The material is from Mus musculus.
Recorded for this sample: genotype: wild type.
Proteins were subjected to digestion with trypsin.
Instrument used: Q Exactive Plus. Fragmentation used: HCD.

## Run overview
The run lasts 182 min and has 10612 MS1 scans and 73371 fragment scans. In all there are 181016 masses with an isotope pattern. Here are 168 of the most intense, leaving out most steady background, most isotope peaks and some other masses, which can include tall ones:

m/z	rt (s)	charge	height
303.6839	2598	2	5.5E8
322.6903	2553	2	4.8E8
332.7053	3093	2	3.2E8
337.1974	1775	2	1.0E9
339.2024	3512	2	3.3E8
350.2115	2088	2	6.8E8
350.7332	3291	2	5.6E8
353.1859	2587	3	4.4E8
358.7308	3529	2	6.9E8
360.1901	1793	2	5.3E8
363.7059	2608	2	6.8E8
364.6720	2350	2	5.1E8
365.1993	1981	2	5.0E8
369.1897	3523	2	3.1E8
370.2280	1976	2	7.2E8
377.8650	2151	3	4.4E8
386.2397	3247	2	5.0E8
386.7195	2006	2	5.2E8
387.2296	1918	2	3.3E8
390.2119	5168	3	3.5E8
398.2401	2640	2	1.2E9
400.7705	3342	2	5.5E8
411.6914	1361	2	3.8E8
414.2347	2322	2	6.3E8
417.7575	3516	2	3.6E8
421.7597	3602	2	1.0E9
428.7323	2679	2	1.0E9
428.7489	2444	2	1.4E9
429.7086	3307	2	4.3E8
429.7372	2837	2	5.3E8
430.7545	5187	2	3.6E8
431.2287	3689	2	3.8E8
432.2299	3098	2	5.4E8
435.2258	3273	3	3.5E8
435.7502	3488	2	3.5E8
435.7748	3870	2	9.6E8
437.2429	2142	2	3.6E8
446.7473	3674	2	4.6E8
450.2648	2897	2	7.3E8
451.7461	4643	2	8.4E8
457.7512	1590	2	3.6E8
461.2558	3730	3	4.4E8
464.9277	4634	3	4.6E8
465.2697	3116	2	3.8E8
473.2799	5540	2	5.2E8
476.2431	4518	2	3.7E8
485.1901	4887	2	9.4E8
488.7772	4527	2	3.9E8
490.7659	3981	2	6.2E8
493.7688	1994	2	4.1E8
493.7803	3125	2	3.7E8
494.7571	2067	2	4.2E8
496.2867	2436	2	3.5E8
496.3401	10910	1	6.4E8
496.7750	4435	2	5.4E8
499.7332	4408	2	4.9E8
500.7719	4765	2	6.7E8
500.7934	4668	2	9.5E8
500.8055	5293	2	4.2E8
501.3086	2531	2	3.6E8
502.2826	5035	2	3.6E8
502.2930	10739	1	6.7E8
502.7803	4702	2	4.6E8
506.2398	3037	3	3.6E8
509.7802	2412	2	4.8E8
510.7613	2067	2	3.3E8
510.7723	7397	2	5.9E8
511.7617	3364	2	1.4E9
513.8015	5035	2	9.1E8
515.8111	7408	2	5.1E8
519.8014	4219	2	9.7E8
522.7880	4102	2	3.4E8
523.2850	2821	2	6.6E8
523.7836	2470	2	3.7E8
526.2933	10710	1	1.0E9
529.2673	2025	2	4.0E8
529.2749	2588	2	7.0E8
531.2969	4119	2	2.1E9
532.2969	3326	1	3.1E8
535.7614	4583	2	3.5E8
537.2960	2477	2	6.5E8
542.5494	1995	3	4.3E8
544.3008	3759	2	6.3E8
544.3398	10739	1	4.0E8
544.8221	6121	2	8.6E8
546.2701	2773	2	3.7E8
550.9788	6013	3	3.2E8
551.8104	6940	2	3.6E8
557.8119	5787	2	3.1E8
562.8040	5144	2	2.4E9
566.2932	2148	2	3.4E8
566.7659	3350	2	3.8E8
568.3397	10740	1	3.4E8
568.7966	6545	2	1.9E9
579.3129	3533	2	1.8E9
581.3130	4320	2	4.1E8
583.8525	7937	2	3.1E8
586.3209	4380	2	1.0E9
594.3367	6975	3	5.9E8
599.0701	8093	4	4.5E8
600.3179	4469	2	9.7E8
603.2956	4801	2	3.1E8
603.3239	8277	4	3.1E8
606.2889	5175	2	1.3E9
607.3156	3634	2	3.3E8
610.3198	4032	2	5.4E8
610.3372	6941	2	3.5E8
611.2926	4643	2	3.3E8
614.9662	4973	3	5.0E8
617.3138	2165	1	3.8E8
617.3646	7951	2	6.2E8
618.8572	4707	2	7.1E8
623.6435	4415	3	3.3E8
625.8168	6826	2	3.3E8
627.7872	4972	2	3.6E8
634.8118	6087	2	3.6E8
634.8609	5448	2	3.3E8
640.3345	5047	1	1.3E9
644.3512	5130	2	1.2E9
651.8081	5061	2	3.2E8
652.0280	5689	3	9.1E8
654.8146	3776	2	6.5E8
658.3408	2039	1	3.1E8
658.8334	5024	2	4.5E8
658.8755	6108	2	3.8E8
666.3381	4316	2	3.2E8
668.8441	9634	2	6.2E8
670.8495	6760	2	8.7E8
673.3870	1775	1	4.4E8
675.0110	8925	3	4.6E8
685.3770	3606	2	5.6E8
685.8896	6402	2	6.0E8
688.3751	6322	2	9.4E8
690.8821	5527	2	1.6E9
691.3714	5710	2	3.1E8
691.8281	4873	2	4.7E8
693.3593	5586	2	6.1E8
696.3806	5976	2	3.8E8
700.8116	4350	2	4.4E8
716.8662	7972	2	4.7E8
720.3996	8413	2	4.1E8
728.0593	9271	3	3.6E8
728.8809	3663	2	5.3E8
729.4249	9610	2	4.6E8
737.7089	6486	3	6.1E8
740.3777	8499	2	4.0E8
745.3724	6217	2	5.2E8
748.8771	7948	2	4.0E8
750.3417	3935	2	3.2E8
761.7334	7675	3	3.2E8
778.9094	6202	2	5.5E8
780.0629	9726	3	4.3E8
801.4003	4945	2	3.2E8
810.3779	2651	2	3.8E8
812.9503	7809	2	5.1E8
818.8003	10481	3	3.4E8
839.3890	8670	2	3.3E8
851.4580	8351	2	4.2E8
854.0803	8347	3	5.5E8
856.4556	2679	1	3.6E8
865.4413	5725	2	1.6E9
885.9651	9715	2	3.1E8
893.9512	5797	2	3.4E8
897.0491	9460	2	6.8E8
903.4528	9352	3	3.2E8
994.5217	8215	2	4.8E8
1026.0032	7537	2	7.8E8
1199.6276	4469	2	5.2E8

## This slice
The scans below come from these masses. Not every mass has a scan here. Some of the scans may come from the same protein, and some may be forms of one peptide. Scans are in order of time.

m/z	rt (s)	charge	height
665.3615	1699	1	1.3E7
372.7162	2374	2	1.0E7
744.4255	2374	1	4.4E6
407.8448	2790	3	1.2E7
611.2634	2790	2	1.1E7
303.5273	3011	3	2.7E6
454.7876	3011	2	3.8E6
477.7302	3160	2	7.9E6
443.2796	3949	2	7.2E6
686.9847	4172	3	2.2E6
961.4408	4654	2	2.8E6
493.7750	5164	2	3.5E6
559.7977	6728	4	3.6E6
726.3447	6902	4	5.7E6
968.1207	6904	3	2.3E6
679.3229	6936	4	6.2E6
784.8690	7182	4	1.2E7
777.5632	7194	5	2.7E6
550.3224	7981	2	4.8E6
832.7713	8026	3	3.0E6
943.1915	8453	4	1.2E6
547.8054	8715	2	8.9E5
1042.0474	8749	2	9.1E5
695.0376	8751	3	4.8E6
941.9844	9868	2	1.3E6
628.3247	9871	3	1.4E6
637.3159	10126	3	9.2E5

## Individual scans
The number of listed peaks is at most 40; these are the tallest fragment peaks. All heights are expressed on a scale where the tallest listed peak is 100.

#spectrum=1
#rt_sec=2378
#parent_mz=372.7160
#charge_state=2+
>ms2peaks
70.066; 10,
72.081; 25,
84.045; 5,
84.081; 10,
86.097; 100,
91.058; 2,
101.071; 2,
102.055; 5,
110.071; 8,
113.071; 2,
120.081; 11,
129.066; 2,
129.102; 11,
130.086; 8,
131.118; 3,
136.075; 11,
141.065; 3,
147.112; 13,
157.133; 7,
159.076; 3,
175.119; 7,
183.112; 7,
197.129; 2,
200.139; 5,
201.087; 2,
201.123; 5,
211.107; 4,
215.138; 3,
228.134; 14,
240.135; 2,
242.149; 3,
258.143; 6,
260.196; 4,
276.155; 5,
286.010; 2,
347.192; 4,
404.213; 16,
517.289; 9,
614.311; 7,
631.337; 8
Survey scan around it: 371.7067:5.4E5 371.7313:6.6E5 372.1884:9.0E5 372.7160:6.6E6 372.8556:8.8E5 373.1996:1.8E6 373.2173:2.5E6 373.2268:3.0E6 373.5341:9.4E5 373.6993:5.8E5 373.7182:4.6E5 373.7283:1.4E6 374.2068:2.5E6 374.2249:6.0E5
Candidate: LNIGAEK
Confidence in the match: 0.99
Source protein: Sphingosine 1-phosphate receptor 1 (S1pr1, O08530)
Interpreted peaks: 84.05 -> imm. E-18, 84.08 -> imm. K-17, 86.10 -> imm. L/I, 101.07 -> int GA-28, 102.06 -> imm. E, 129.07 -> int GA, 129.10 -> y1-18, 130.09 -> y1-17, 147.11 -> y1, 200.14 -> a2, 201.09 -> int AE, 211.11 -> b2-17, 228.13 -> b2, 242.15 -> int IGA, 258.14 -> y2-18, 276.16 -> y2, 347.19 -> y3, 404.21 -> y4, 614.31 -> y6-17, 631.34 -> y6

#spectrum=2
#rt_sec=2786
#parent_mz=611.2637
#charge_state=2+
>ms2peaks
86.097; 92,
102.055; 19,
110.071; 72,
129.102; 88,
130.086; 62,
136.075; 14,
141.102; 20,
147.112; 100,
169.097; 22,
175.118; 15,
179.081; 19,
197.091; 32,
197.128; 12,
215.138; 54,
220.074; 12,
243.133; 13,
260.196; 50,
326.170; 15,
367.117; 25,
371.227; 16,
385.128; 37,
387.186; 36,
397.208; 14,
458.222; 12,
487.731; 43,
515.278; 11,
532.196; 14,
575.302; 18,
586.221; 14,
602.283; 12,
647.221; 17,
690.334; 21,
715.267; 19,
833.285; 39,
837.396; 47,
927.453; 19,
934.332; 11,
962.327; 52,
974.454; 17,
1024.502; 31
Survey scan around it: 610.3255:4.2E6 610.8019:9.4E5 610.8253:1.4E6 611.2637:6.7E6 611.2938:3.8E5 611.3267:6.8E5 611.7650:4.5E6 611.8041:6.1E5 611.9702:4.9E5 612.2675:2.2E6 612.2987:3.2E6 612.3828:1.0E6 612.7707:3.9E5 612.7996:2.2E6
Candidate: C[Carbamidomethyl]SHFDADEIK
Confidence in the match: 0.99
Source protein: Calcineurin subunit B type 1 (Ppp3r1, Q63810)
Interpreted peaks: 86.10 -> imm. L/I, 102.06 -> imm. E, 110.07 -> imm. H, 129.10 -> y1-18, 130.09 -> y1-17, 147.11 -> y1, 215.14 -> int EI-28, 220.07 -> a2, 243.13 -> int EI, 260.20 -> y2, 367.12 -> b3-18, 371.23 -> y3-18, 385.13 -> b3, 487.73 -> y8^2, 532.20 -> b4, 575.30 -> y5, 647.22 -> b5, 690.33 -> y6, 833.29 -> b7, 837.40 -> y7, 934.33 -> a8, 962.33 -> b8, 974.45 -> y8

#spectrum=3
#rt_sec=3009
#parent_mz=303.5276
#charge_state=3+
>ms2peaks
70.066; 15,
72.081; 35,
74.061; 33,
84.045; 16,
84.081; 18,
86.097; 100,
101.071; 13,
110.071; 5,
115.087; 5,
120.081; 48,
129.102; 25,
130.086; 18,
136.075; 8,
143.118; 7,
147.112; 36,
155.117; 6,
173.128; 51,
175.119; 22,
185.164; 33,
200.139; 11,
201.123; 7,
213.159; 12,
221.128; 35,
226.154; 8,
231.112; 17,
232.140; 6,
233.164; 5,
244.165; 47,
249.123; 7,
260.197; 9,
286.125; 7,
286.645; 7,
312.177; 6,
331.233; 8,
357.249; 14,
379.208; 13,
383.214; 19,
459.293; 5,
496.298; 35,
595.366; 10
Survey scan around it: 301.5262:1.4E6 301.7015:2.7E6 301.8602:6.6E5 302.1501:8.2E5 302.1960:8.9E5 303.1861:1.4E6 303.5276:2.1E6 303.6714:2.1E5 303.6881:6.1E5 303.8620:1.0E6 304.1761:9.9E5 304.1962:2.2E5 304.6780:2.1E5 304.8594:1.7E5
Candidate: TVLVIAHR
Confidence in the match: 0.99
Source protein: Mitochondrial potassium channel ATP-binding subunit (Abcb8, Q9CXJ4)
Interpreted peaks: 72.08 -> imm. V, 74.06 -> a1, 86.10 -> imm. L/I, 110.07 -> imm. H, 173.13 -> a2, 175.12 -> y1, 185.16 -> int VL-28, 201.12 -> b2, 213.16 -> int VL, 312.18 -> y2, 383.21 -> y3, 496.30 -> y4, 595.37 -> y5

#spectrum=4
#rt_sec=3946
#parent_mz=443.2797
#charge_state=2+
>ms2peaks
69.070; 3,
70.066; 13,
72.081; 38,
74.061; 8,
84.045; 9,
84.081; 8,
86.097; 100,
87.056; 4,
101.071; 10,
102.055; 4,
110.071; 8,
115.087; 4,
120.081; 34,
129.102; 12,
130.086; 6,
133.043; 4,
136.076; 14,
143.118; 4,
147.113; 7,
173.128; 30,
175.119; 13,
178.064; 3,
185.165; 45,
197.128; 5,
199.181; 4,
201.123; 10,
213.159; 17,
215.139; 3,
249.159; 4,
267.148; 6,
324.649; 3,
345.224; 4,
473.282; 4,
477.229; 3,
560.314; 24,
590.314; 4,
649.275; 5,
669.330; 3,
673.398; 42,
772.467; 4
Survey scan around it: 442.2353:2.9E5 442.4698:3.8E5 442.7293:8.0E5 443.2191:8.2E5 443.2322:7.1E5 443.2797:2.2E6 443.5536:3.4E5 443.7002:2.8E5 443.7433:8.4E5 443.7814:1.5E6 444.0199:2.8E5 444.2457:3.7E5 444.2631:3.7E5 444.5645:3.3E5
Candidate: LVISQGLR
Confidence in the match: 0.99
Source protein: Mitochondrial potassium channel ATP-binding subunit (Abcb8, Q9CXJ4)
Interpreted peaks: 72.08 -> imm. V, 84.05 -> imm. Q-17, 86.10 -> imm. L/I, 101.07 -> imm. Q, 173.13 -> int IS-28, 175.12 -> y1, 185.17 -> a2, 201.12 -> int IS, 213.16 -> b2, 345.22 -> y3, 473.28 -> y4, 560.31 -> y5, 673.40 -> y6, 772.47 -> y7

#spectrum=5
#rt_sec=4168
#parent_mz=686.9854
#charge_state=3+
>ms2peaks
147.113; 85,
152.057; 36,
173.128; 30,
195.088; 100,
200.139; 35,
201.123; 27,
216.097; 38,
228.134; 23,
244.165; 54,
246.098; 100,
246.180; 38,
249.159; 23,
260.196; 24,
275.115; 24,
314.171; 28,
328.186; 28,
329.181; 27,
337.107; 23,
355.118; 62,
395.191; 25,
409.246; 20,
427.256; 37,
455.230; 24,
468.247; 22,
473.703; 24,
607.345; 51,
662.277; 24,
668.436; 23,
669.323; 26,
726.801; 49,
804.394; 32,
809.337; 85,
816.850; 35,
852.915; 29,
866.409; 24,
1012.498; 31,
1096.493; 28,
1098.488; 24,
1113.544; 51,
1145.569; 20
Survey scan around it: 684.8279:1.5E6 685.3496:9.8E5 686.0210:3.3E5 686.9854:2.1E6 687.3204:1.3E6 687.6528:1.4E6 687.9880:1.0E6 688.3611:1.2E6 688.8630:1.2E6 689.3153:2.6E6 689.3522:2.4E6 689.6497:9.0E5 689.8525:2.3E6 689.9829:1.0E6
Candidate: HGC[Carbamidomethyl]PPPYHTFEEPTYVK
Confidence in the match: 0.99
Source protein: Cytochrome c oxidase subunit 1 (Mtco1, P00397)
Interpreted peaks: 147.11 -> y1, 195.09 -> b2, 246.18 -> y2, 275.12 -> b5^2, 337.11 -> b3-18, 355.12 -> b3, 409.25 -> y3, 455.23 -> int PPPY, 473.70 -> b8^2, 607.35 -> y5, 662.28 -> b11^2, 726.80 -> b12^2, 804.39 -> y13^2, 809.34 -> b7, 816.85 -> b14-18^2, 852.92 -> y14^2, 1012.50 -> y8, 1113.54 -> y9

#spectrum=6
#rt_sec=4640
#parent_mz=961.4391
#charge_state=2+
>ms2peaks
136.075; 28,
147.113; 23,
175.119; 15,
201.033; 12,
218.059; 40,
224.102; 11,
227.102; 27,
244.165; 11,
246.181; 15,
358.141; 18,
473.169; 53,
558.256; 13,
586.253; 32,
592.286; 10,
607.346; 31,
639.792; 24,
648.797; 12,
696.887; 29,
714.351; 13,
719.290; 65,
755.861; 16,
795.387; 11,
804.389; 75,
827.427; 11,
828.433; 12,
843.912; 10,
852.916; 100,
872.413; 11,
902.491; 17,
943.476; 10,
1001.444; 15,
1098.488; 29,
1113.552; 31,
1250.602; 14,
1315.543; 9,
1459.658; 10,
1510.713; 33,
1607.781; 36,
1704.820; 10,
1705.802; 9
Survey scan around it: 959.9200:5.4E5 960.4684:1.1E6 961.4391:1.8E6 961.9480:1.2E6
Relative to scan 5, this peptide measures about 137.07 Da lighter. Shared peaks include that scan's y1, y2, y5, y9, y13^2 and y14^2.
Candidate: GC[Carbamidomethyl]PPPYHTFEEPTYVK
Confidence in the match: 0.99
Source protein: Cytochrome c oxidase subunit 1 (Mtco1, P00397)
Interpreted peaks: 136.08 -> imm. Y, 147.11 -> y1, 218.06 -> b2, 227.10 -> int EP, 246.18 -> y2, 592.29 -> int PPPYH, 607.35 -> y5, 755.86 -> y12^2, 795.39 -> y13-18^2, 804.39 -> y13^2, 843.91 -> y14-18^2, 852.92 -> y14^2, 1113.55 -> y9, 1250.60 -> y10, 1315.54 -> b11, 1510.71 -> y12, 1607.78 -> y13, 1704.82 -> y14

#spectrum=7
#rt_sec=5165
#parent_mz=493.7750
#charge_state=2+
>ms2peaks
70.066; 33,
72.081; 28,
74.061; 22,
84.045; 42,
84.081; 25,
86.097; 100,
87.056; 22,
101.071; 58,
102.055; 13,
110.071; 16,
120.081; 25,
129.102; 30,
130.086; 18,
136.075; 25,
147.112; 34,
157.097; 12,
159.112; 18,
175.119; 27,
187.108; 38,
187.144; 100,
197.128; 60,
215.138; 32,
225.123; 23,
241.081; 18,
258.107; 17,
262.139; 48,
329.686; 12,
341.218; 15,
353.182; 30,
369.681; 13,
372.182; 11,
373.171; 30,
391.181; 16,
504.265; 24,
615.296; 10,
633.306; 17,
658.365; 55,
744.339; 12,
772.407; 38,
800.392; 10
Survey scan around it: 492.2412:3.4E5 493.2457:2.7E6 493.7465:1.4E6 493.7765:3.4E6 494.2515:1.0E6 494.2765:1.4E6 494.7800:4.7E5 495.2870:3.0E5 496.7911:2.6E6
Candidate: TLNPSWLR
Confidence in the match: 0.90
Source protein: Mitochondrial potassium channel ATP-binding subunit (Abcb8, Q9CXJ4)
Interpreted peaks: 70.07 -> imm. P, 74.06 -> a1, 86.10 -> imm. L/I, 87.06 -> imm. N, 175.12 -> y1, 187.14 -> a2, 197.13 -> b2-18, 215.14 -> b2, 329.69 -> y5^2, 658.37 -> y5, 772.41 -> y6

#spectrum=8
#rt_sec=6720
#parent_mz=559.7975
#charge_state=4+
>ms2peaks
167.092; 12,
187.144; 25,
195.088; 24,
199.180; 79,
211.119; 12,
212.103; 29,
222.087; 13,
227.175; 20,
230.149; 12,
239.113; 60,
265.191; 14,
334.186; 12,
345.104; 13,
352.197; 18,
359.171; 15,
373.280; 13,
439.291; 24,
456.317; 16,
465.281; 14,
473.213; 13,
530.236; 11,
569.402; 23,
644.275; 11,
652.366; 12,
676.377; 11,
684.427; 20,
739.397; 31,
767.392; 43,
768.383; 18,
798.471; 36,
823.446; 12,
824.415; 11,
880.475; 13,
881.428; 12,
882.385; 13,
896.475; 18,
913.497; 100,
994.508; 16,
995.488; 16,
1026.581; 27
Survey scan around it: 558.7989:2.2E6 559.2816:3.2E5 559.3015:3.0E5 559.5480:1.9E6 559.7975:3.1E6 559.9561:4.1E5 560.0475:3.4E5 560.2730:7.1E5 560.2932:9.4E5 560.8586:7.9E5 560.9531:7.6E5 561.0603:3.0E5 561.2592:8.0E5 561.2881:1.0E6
Candidate: none found

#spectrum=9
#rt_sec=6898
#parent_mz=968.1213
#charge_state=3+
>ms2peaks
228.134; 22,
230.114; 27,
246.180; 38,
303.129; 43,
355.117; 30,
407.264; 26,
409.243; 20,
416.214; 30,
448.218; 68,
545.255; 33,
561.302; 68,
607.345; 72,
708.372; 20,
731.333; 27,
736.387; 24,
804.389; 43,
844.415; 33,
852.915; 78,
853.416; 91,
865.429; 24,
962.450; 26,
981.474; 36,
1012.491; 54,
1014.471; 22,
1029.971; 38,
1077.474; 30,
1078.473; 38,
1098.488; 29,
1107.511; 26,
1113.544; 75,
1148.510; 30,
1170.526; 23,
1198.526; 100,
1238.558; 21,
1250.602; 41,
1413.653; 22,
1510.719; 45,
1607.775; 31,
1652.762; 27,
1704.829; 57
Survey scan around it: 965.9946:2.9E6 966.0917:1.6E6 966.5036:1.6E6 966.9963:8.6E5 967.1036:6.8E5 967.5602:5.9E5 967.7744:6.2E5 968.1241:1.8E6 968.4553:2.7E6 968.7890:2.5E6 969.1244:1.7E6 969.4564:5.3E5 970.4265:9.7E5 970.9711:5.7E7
Compared with scan 5, the neutral mass is about 843.41 Da heavier. The peaks in common include that scan's y2, y3, y5, y8, y9, y13^2 and y14^2. Moved by the same mass, divided by the ion's charge: that scan's b3 to 1198.53 (b10 here), b7 to 1652.76 (b14 here), b12^2 to 1148.51 (b19^2 here).
Candidate: STNLEWLHGC[Carbamidomethyl]PPPYHTFEEPTYVK
Confidence in the match: 0.99
Source protein: Cytochrome c oxidase subunit 1 (Mtco1, P00397)
Interpreted peaks: 228.13 -> int NL, 246.18 -> y2, 303.13 -> b3, 355.12 -> int HGC[Carbamidomethyl], 409.24 -> y3, 416.21 -> b4, 545.26 -> b5, 607.35 -> y5, 731.33 -> b6, 736.39 -> y6, 804.39 -> y13^2, 844.42 -> b7, 852.92 -> y14^2, 853.42 -> y14^2+i, 865.43 -> y7, 962.45 -> precursor-17^3, 981.47 -> b8, 1012.49 -> y8, 1029.97 -> y17^2, 1113.54 -> y9, 1148.51 -> b19^2, 1170.53 -> a10, 1198.53 -> b10, 1238.56 -> b21-18^2, 1250.60 -> y10, 1413.65 -> y11, 1510.72 -> y12, 1607.78 -> y13, 1652.76 -> b14, 1704.83 -> y14

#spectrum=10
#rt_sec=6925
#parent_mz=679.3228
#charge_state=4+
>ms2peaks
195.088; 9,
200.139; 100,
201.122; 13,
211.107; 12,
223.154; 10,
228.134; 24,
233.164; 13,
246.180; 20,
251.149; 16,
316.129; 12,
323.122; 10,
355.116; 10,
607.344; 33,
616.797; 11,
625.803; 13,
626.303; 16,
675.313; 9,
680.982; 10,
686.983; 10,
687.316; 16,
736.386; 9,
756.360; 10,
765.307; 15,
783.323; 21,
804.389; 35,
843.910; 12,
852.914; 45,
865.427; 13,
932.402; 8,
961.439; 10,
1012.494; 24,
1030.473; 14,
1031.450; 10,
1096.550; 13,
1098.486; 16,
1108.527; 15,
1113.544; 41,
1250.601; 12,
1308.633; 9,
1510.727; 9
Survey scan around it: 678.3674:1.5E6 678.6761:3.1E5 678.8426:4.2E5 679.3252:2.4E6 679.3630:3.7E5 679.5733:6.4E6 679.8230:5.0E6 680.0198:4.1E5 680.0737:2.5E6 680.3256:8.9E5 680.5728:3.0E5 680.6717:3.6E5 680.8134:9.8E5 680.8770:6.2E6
Relative to scan 9, the neutral mass is about 188.08 Da lighter. Recurring here: scan 9's y6, y7, y8, y9, y10, y12, y13^2 and y14^2. Shifted by that mass: that scan's b4 to 228.13 (b2 here).
Candidate: NLEWLHGC[Carbamidomethyl]PPPYHTFEEPTYVK
Confidence in the match: 0.99
Source protein: Cytochrome c oxidase subunit 1 (Mtco1, P00397)
Interpreted peaks: 195.09 -> int HG, 200.14 -> a2, 211.11 -> b2-17, 223.15 -> int LH-28, 228.13 -> b2, 246.18 -> y2, 251.15 -> int LH, 316.13 -> int EW, 355.12 -> int HGC[Carbamidomethyl], 607.34 -> y5, 616.80 -> y10-18^2, 625.80 -> y10^2, 626.30 -> y10^2+i, 686.98 -> y17^3, 687.32 -> y17^3+i, 736.39 -> y6, 804.39 -> y13^2, 843.91 -> y14-18^2, 852.91 -> y14^2, 865.43 -> y7, 961.44 -> y16^2, 1012.49 -> y8, 1113.54 -> y9, 1250.60 -> y10, 1510.73 -> y12

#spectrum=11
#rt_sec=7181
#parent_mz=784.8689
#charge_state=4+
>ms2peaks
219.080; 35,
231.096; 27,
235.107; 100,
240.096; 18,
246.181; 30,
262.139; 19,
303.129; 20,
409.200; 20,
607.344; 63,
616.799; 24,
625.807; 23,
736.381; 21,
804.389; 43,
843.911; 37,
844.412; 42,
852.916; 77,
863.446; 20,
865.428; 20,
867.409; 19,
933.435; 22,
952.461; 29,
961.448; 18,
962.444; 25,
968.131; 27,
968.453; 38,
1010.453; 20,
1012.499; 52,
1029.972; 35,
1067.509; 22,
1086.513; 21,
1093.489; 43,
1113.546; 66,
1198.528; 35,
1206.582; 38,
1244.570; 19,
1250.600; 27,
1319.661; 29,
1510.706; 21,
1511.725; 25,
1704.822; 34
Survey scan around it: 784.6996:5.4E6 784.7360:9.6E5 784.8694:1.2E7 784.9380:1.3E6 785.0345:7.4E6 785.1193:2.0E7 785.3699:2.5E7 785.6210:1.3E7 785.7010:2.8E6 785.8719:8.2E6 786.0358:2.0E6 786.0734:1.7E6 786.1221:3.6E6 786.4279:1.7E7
Relative to scan 9, the neutral mass is about 234.10 Da heavier. Recurring here: that scan's y8, y9, y10, y12, y13^2, y14, y14^2 and y17^2.
Candidate: YASTNLEWLHGC[Carbamidomethyl]PPPYHTFEEPTYVK
Confidence in the match: 0.99
Source protein: Cytochrome c oxidase subunit 1 (Mtco1, P00397)
Interpreted peaks: 235.11 -> b2, 246.18 -> y2, 303.13 -> int STN, 607.34 -> y5, 616.80 -> y10-18^2, 625.81 -> y10^2, 736.38 -> y6, 804.39 -> y13^2, 843.91 -> y14-18^2, 844.41 -> y14-18^2+i, 852.92 -> y14^2, 865.43 -> y7, 867.41 -> y21^3, 961.45 -> y16^2, 1012.50 -> y8, 1029.97 -> y17^2, 1086.51 -> y18^2, 1113.55 -> y9, 1250.60 -> y10, 1510.71 -> y12, 1704.82 -> y14

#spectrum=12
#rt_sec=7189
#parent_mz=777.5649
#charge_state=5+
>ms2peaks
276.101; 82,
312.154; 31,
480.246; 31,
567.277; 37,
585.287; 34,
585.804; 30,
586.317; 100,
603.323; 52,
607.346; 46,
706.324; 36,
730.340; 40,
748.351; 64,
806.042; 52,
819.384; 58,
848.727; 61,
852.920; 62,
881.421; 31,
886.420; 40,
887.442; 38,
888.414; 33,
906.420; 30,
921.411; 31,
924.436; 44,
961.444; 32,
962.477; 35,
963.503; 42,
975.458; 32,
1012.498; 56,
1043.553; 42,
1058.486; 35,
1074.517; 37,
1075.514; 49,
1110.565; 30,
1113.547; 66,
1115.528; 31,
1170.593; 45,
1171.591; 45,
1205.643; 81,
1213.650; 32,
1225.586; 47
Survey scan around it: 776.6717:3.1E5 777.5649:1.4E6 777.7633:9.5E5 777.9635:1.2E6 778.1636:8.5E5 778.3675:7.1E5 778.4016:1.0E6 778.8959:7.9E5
Relative to scan 11, this peptide measures about 747.34 Da heavier. The peaks in common include scan 11's y5, y8, y9 and y14^2.
Candidate: REVM[Oxidation]SVSYASTNLEWLHGCPPPYHTFEEPTYVK
Confidence in the match: 0.55
Source protein: Cytochrome c oxidase subunit 1 (Mtco1, P00397), if the peptide is right
Interpreted peaks: 607.35 -> y5, 852.92 -> y14^2, 886.42 -> y22^3, 924.44 -> b24^3, 1012.50 -> y8, 1113.55 -> y9

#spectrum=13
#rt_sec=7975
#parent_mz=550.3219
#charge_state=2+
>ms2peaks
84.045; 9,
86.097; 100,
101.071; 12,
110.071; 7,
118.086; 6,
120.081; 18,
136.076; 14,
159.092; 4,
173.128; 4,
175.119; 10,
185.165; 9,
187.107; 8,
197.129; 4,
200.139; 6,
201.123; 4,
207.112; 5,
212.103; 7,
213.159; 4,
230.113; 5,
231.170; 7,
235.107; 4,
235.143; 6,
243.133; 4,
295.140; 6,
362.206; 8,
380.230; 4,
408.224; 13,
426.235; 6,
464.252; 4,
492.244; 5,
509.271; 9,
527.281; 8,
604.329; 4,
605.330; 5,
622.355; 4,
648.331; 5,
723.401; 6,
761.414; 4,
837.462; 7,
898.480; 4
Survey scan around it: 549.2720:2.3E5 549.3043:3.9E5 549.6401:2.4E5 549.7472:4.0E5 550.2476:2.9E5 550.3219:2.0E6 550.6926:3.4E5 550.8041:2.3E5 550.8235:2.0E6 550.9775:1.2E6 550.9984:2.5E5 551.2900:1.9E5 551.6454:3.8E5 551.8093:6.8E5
Candidate: [Carbamidomethyl]-GPTITLTQIV
Confidence in the match: 0.70
Source protein: V-type proton ATPase subunit S1 (Atp6ap1, Q9R1Q9), if the peptide is right
Interpreted peaks: 84.05 -> imm. Q-17, 86.10 -> imm. L/I, 101.07 -> imm. Q, 118.09 -> y1, 212.10 -> b2, 213.16 -> y2-18, 230.11 -> int TQ, 231.17 -> y2, 295.14 -> b3-18, 408.22 -> b4-18, 426.24 -> b4, 509.27 -> b5-18, 527.28 -> b5, 622.36 -> b6-18, 723.40 -> b7-18

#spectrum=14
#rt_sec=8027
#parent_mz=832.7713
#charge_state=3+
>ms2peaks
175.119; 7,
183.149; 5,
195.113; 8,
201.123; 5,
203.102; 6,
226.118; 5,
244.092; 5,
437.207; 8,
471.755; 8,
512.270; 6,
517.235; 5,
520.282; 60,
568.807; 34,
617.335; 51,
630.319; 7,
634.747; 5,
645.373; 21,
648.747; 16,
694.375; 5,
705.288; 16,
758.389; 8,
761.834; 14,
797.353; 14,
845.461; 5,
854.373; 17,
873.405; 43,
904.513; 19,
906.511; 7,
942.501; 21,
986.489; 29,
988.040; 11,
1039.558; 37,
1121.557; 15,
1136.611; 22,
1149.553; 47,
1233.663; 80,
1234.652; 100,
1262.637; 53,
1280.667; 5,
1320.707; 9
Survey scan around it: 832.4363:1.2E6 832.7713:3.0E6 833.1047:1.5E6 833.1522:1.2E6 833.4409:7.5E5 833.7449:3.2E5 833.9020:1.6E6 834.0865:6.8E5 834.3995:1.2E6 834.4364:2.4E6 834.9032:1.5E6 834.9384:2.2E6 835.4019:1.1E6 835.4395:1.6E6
Candidate: RDSSALQDLYIPPPPAEPYIPR via the M+1 peak
Confidence in the match: 0.99
Source protein: Connector enhancer of kinase suppressor of ras 2 (Cnksr2, Q80YA9)
Interpreted peaks: 175.12 -> y1, 195.11 -> int PP, 244.09 -> int QD, 437.21 -> b8^2, 471.76 -> y8^2, 517.24 -> b5, 520.28 -> y9^2, 568.81 -> y10^2, 617.34 -> y11^2, 630.32 -> b6, 645.37 -> y5, 873.41 -> b8, 942.50 -> y8, 986.49 -> b9, 1039.56 -> y9, 1121.56 -> a10, 1136.61 -> y10, 1149.55 -> b10, 1233.66 -> y11, 1262.64 -> b11

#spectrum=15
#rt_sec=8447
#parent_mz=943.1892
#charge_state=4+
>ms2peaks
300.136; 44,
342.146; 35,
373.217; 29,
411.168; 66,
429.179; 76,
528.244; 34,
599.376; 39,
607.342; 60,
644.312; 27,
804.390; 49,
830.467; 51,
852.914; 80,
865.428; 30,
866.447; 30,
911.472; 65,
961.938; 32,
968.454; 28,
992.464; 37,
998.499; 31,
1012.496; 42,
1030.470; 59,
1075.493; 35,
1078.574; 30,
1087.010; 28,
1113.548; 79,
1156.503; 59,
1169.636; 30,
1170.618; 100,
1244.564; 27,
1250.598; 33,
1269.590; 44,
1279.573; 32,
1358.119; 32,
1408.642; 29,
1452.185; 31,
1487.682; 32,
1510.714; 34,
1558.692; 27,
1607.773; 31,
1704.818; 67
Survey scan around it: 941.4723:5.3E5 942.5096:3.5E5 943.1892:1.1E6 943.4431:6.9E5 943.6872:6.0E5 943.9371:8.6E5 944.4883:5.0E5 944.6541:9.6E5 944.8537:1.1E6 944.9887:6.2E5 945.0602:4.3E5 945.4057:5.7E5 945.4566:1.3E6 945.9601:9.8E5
Candidate: no confident match

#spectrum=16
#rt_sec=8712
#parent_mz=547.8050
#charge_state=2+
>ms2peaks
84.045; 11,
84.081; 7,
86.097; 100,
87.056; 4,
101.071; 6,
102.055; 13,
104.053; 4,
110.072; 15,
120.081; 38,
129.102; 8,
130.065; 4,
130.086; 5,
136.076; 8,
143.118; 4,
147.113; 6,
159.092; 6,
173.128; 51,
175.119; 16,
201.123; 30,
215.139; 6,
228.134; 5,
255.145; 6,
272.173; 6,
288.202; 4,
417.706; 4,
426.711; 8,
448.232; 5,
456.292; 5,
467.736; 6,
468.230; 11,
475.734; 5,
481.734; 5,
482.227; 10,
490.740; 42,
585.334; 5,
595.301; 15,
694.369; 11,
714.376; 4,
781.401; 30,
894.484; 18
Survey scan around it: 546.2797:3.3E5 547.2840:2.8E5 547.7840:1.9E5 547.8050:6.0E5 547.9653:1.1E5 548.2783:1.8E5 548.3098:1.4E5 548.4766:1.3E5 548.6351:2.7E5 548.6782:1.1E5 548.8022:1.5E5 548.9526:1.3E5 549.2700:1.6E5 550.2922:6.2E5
Candidate: LSLSRM[Oxidation]PFK
Confidence in the match: 0.99
Source protein: Tubulin-specific chaperone D (Tbcd, Q8BYA0)
Interpreted peaks: 84.08 -> imm. K-17, 86.10 -> imm. L/I, 104.05 -> imm. M, 120.08 -> imm. F, 129.10 -> y1-18, 130.09 -> y1-17, 147.11 -> y1, 173.13 -> a2, 201.12 -> b2, 694.37 -> y5, 781.40 -> y6, 894.48 -> y7

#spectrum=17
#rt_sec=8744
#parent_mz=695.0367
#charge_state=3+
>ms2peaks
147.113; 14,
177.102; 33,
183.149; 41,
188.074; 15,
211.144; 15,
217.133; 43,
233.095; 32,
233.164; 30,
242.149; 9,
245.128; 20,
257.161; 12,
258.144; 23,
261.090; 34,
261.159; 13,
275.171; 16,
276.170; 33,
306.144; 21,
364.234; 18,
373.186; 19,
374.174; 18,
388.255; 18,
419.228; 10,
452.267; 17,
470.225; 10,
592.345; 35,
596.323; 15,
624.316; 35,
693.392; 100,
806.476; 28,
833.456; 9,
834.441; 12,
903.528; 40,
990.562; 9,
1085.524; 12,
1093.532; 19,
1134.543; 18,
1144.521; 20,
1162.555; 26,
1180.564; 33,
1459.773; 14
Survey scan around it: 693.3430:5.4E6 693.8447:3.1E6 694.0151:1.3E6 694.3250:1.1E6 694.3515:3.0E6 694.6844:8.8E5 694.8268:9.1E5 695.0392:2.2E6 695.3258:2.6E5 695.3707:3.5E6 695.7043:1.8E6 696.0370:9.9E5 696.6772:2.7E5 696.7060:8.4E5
Candidate: MELLHPLGSDSPITGFLQK
Confidence in the match: 0.99
Source protein: Methylmalonyl-CoA epimerase, mitochondrial (Mcee, Q9D1I5)
Interpreted peaks: 147.11 -> y1, 183.15 -> int PL-28, 211.14 -> int PL, 233.10 -> a2, 233.16 -> int FL-28, 242.15 -> int LQ, 257.16 -> y2-18, 258.14 -> y2-17, 261.09 -> b2, 261.16 -> int FL, 275.17 -> y2, 306.14 -> int TGF, 364.23 -> int LLH, 374.17 -> b3, 388.26 -> y3, 419.23 -> int ITGF, 452.27 -> y8^2, 470.23 -> int PLGSD, 592.35 -> y5, 596.32 -> a5, 624.32 -> b5, 693.39 -> y6, 806.48 -> y7, 903.53 -> y8, 990.56 -> y9, 1093.53 -> b10, 1162.56 -> b11-18, 1180.56 -> b11, 1459.77 -> y14

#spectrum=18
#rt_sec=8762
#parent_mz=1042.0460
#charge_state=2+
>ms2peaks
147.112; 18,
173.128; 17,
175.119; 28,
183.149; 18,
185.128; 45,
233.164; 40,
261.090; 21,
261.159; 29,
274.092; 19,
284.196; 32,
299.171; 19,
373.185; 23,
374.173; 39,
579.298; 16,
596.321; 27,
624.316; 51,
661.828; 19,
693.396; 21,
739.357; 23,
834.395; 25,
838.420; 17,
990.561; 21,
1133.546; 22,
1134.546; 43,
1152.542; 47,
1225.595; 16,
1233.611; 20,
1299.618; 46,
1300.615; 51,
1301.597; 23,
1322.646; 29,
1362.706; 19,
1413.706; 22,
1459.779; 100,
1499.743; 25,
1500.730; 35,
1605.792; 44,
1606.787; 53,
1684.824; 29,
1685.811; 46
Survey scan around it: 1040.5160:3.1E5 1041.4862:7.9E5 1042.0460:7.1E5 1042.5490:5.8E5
The same neutral mass as scan 17, in a different charge state and at about the same time. Recurring here: that scan's b2, b3, b5, y1, y6, y9 and y14.
Candidate: MELLHPLGSDSPITGFLQK
Confidence in the match: 0.90
Source protein: Methylmalonyl-CoA epimerase, mitochondrial (Mcee, Q9D1I5)
Interpreted peaks: 147.11 -> y1, 261.09 -> b2, 374.17 -> b3, 596.32 -> a5, 624.32 -> b5, 693.40 -> y6, 990.56 -> y9, 1362.71 -> y13, 1459.78 -> y14

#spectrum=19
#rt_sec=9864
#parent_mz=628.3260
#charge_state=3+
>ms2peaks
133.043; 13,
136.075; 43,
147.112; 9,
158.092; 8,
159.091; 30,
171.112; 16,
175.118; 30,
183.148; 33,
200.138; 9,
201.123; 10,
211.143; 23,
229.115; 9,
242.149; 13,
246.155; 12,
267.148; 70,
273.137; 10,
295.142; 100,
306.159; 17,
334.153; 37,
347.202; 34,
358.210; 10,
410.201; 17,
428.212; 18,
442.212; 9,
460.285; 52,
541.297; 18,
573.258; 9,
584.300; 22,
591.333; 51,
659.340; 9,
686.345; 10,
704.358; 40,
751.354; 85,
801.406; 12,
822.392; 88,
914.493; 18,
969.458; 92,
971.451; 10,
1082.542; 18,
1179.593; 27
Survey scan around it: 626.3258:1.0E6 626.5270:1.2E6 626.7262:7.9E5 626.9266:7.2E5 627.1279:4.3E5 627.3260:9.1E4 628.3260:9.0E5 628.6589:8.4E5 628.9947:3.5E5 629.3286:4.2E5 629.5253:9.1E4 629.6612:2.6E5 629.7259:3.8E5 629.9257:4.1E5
Candidate: LGAADLYPLFAC[Carbamidomethyl]MLTAR
Confidence in the match: 0.99
Source protein: AarF domain-containing protein kinase 1 (Adck1, Q9D0L4)
Interpreted peaks: 133.04 -> imm. C(cam), 136.08 -> imm. Y, 158.09 -> y1-17, 171.11 -> b2, 175.12 -> y1, 183.15 -> int PL-28, 201.12 -> int DL-28, 211.14 -> int PL, 229.12 -> int DL, 242.15 -> b3, 246.16 -> y2, 347.20 -> y3, 358.21 -> int PLF, 410.20 -> b5-18, 428.21 -> b5, 460.29 -> y4, 541.30 -> b6, 686.35 -> b7-18, 704.36 -> b7, 751.35 -> y6, 801.41 -> b8, 822.39 -> y7, 914.49 -> b9, 969.46 -> y8, 1082.54 -> y9, 1179.59 -> y10

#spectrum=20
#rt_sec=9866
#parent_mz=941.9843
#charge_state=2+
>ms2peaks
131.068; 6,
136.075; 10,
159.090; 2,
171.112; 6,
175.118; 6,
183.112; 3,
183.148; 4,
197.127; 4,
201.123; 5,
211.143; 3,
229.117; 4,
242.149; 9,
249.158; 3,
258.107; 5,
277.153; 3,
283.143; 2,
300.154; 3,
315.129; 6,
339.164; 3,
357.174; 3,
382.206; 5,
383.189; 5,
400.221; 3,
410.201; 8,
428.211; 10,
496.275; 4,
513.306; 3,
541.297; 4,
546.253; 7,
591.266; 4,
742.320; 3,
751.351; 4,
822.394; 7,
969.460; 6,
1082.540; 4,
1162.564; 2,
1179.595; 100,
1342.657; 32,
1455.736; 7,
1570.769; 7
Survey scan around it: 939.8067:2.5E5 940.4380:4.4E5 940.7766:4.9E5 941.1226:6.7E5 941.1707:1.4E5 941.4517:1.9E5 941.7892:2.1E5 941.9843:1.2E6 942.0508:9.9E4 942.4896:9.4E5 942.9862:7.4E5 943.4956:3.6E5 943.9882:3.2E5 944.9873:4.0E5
Same neutral mass as scan 19, in a different charge state and at about the same time. Shared peaks include scan 19's b5, b6, y1, y6, y7, y8, y9 and y10.
Candidate: LGAADLYPLFAC[Carbamidomethyl]MLTAR
Confidence in the match: 0.99
Source protein: AarF domain-containing protein kinase 1 (Adck1, Q9D0L4)
Interpreted peaks: 136.08 -> imm. Y, 171.11 -> b2, 175.12 -> y1, 183.15 -> int PL-28, 201.12 -> int DL-28, 211.14 -> int PL, 229.12 -> int DL, 242.15 -> b3, 249.16 -> int LY-28, 258.11 -> int AAD, 277.15 -> int LY, 300.15 -> int ADL, 315.13 -> int GAAD, 410.20 -> b5-18, 428.21 -> b5, 541.30 -> b6, 751.35 -> y6, 822.39 -> y7, 969.46 -> y8, 1082.54 -> y9, 1162.56 -> y10-17, 1179.60 -> y10, 1342.66 -> y11, 1455.74 -> y12, 1570.77 -> y13

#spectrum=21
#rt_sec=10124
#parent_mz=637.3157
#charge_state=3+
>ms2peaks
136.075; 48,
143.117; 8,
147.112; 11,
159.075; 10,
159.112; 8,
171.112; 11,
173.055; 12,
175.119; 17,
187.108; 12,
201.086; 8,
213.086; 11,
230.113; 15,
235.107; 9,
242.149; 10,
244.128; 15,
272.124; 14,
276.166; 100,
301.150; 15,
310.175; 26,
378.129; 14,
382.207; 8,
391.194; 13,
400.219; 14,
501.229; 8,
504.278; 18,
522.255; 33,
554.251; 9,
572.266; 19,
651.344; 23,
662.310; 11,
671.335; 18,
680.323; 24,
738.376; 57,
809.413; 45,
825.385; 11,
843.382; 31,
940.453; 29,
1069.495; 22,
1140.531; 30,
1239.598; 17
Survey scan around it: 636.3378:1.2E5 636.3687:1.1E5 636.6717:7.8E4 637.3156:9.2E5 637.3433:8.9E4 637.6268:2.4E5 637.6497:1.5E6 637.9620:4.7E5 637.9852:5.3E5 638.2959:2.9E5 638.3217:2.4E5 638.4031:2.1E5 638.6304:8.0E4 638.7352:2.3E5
Candidate: DGVSAAAVVAEMASFLDTR
Confidence in the match: 0.99
Source protein: Glucose 1,6-bisphosphate synthase (Pgm2l1, Q8CAA7)
Interpreted peaks: 143.12 -> int AV-28, 159.08 -> int SA, 159.11 -> int VS-28, 171.11 -> int AV, 173.06 -> b2, 175.12 -> y1, 187.11 -> int VS, 201.09 -> int AE, 230.11 -> int SAA, 235.11 -> int SF, 242.15 -> int AAV, 244.13 -> a3, 272.12 -> b3, 276.17 -> y2, 301.15 -> int SAAA, 391.19 -> y3, 501.23 -> b6, 504.28 -> y4, 554.25 -> b7-18, 572.27 -> b7, 651.34 -> y5, 671.34 -> b8, 738.38 -> y6, 809.41 -> y7, 940.45 -> y8, 1069.50 -> y9, 1140.53 -> y10, 1239.60 -> y11

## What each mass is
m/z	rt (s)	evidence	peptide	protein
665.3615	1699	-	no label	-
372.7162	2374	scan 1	LNIGAEK	S1pr1
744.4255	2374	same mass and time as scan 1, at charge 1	LNIGAEK	S1pr1
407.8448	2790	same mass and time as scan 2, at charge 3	C[Carbamidomethyl]SHFDADEIK	Ppp3r1
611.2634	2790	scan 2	C[Carbamidomethyl]SHFDADEIK	Ppp3r1
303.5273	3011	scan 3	TVLVIAHR	Abcb8
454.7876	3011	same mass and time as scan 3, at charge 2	TVLVIAHR	Abcb8
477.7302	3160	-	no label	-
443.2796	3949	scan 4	LVISQGLR	Abcb8
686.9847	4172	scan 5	HGC[Carbamidomethyl]PPPYHTFEEPTYVK	Mtco1
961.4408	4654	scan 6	GC[Carbamidomethyl]PPPYHTFEEPTYVK	Mtco1
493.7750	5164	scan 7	TLNPSWLR	Abcb8
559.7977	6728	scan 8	no label	-
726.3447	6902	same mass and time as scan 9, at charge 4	STNLEWLHGC[Carbamidomethyl]PPPYHTFEEPTYVK	Mtco1
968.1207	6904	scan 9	STNLEWLHGC[Carbamidomethyl]PPPYHTFEEPTYVK	Mtco1
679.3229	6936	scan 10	NLEWLHGC[Carbamidomethyl]PPPYHTFEEPTYVK	Mtco1
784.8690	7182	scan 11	YASTNLEWLHGC[Carbamidomethyl]PPPYHTFEEPTYVK	Mtco1
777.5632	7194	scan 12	REVM[Oxidation]SVSYASTNLEWLHGCPPPYHTFEEPTYVK (uncertain)	Mtco1, if the peptide is right
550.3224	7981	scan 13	[Carbamidomethyl]-GPTITLTQIV (uncertain)	Atp6ap1, if the peptide is right
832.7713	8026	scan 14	RDSSALQDLYIPPPPAEPYIPR via the M+1 peak	Cnksr2
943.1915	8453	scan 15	no label	-
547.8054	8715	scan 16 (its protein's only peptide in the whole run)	LSLSRM[Oxidation]PFK	Tbcd (rests on one peptide)
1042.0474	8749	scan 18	MELLHPLGSDSPITGFLQK	Mcee
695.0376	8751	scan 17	MELLHPLGSDSPITGFLQK	Mcee
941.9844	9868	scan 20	LGAADLYPLFAC[Carbamidomethyl]MLTAR	Adck1
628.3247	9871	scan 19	LGAADLYPLFAC[Carbamidomethyl]MLTAR	Adck1
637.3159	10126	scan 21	DGVSAAAVVAEMASFLDTR	Pgm2l1

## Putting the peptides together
- Scans 3, 4 and 7: 3 peptides of Mitochondrial potassium channel ATP-binding subunit (Abcb8, Q9CXJ4). These scans cover residues 250-257, 522-529 and 644-651 of its 717 residues.
- Scans 5, 6, 9, 10 and 11: 5 peptides of Cytochrome c oxidase subunit 1 (Mtco1, P00397). These scans cover residues 487-512 of its 514 residues. Scan 12 may belong here too.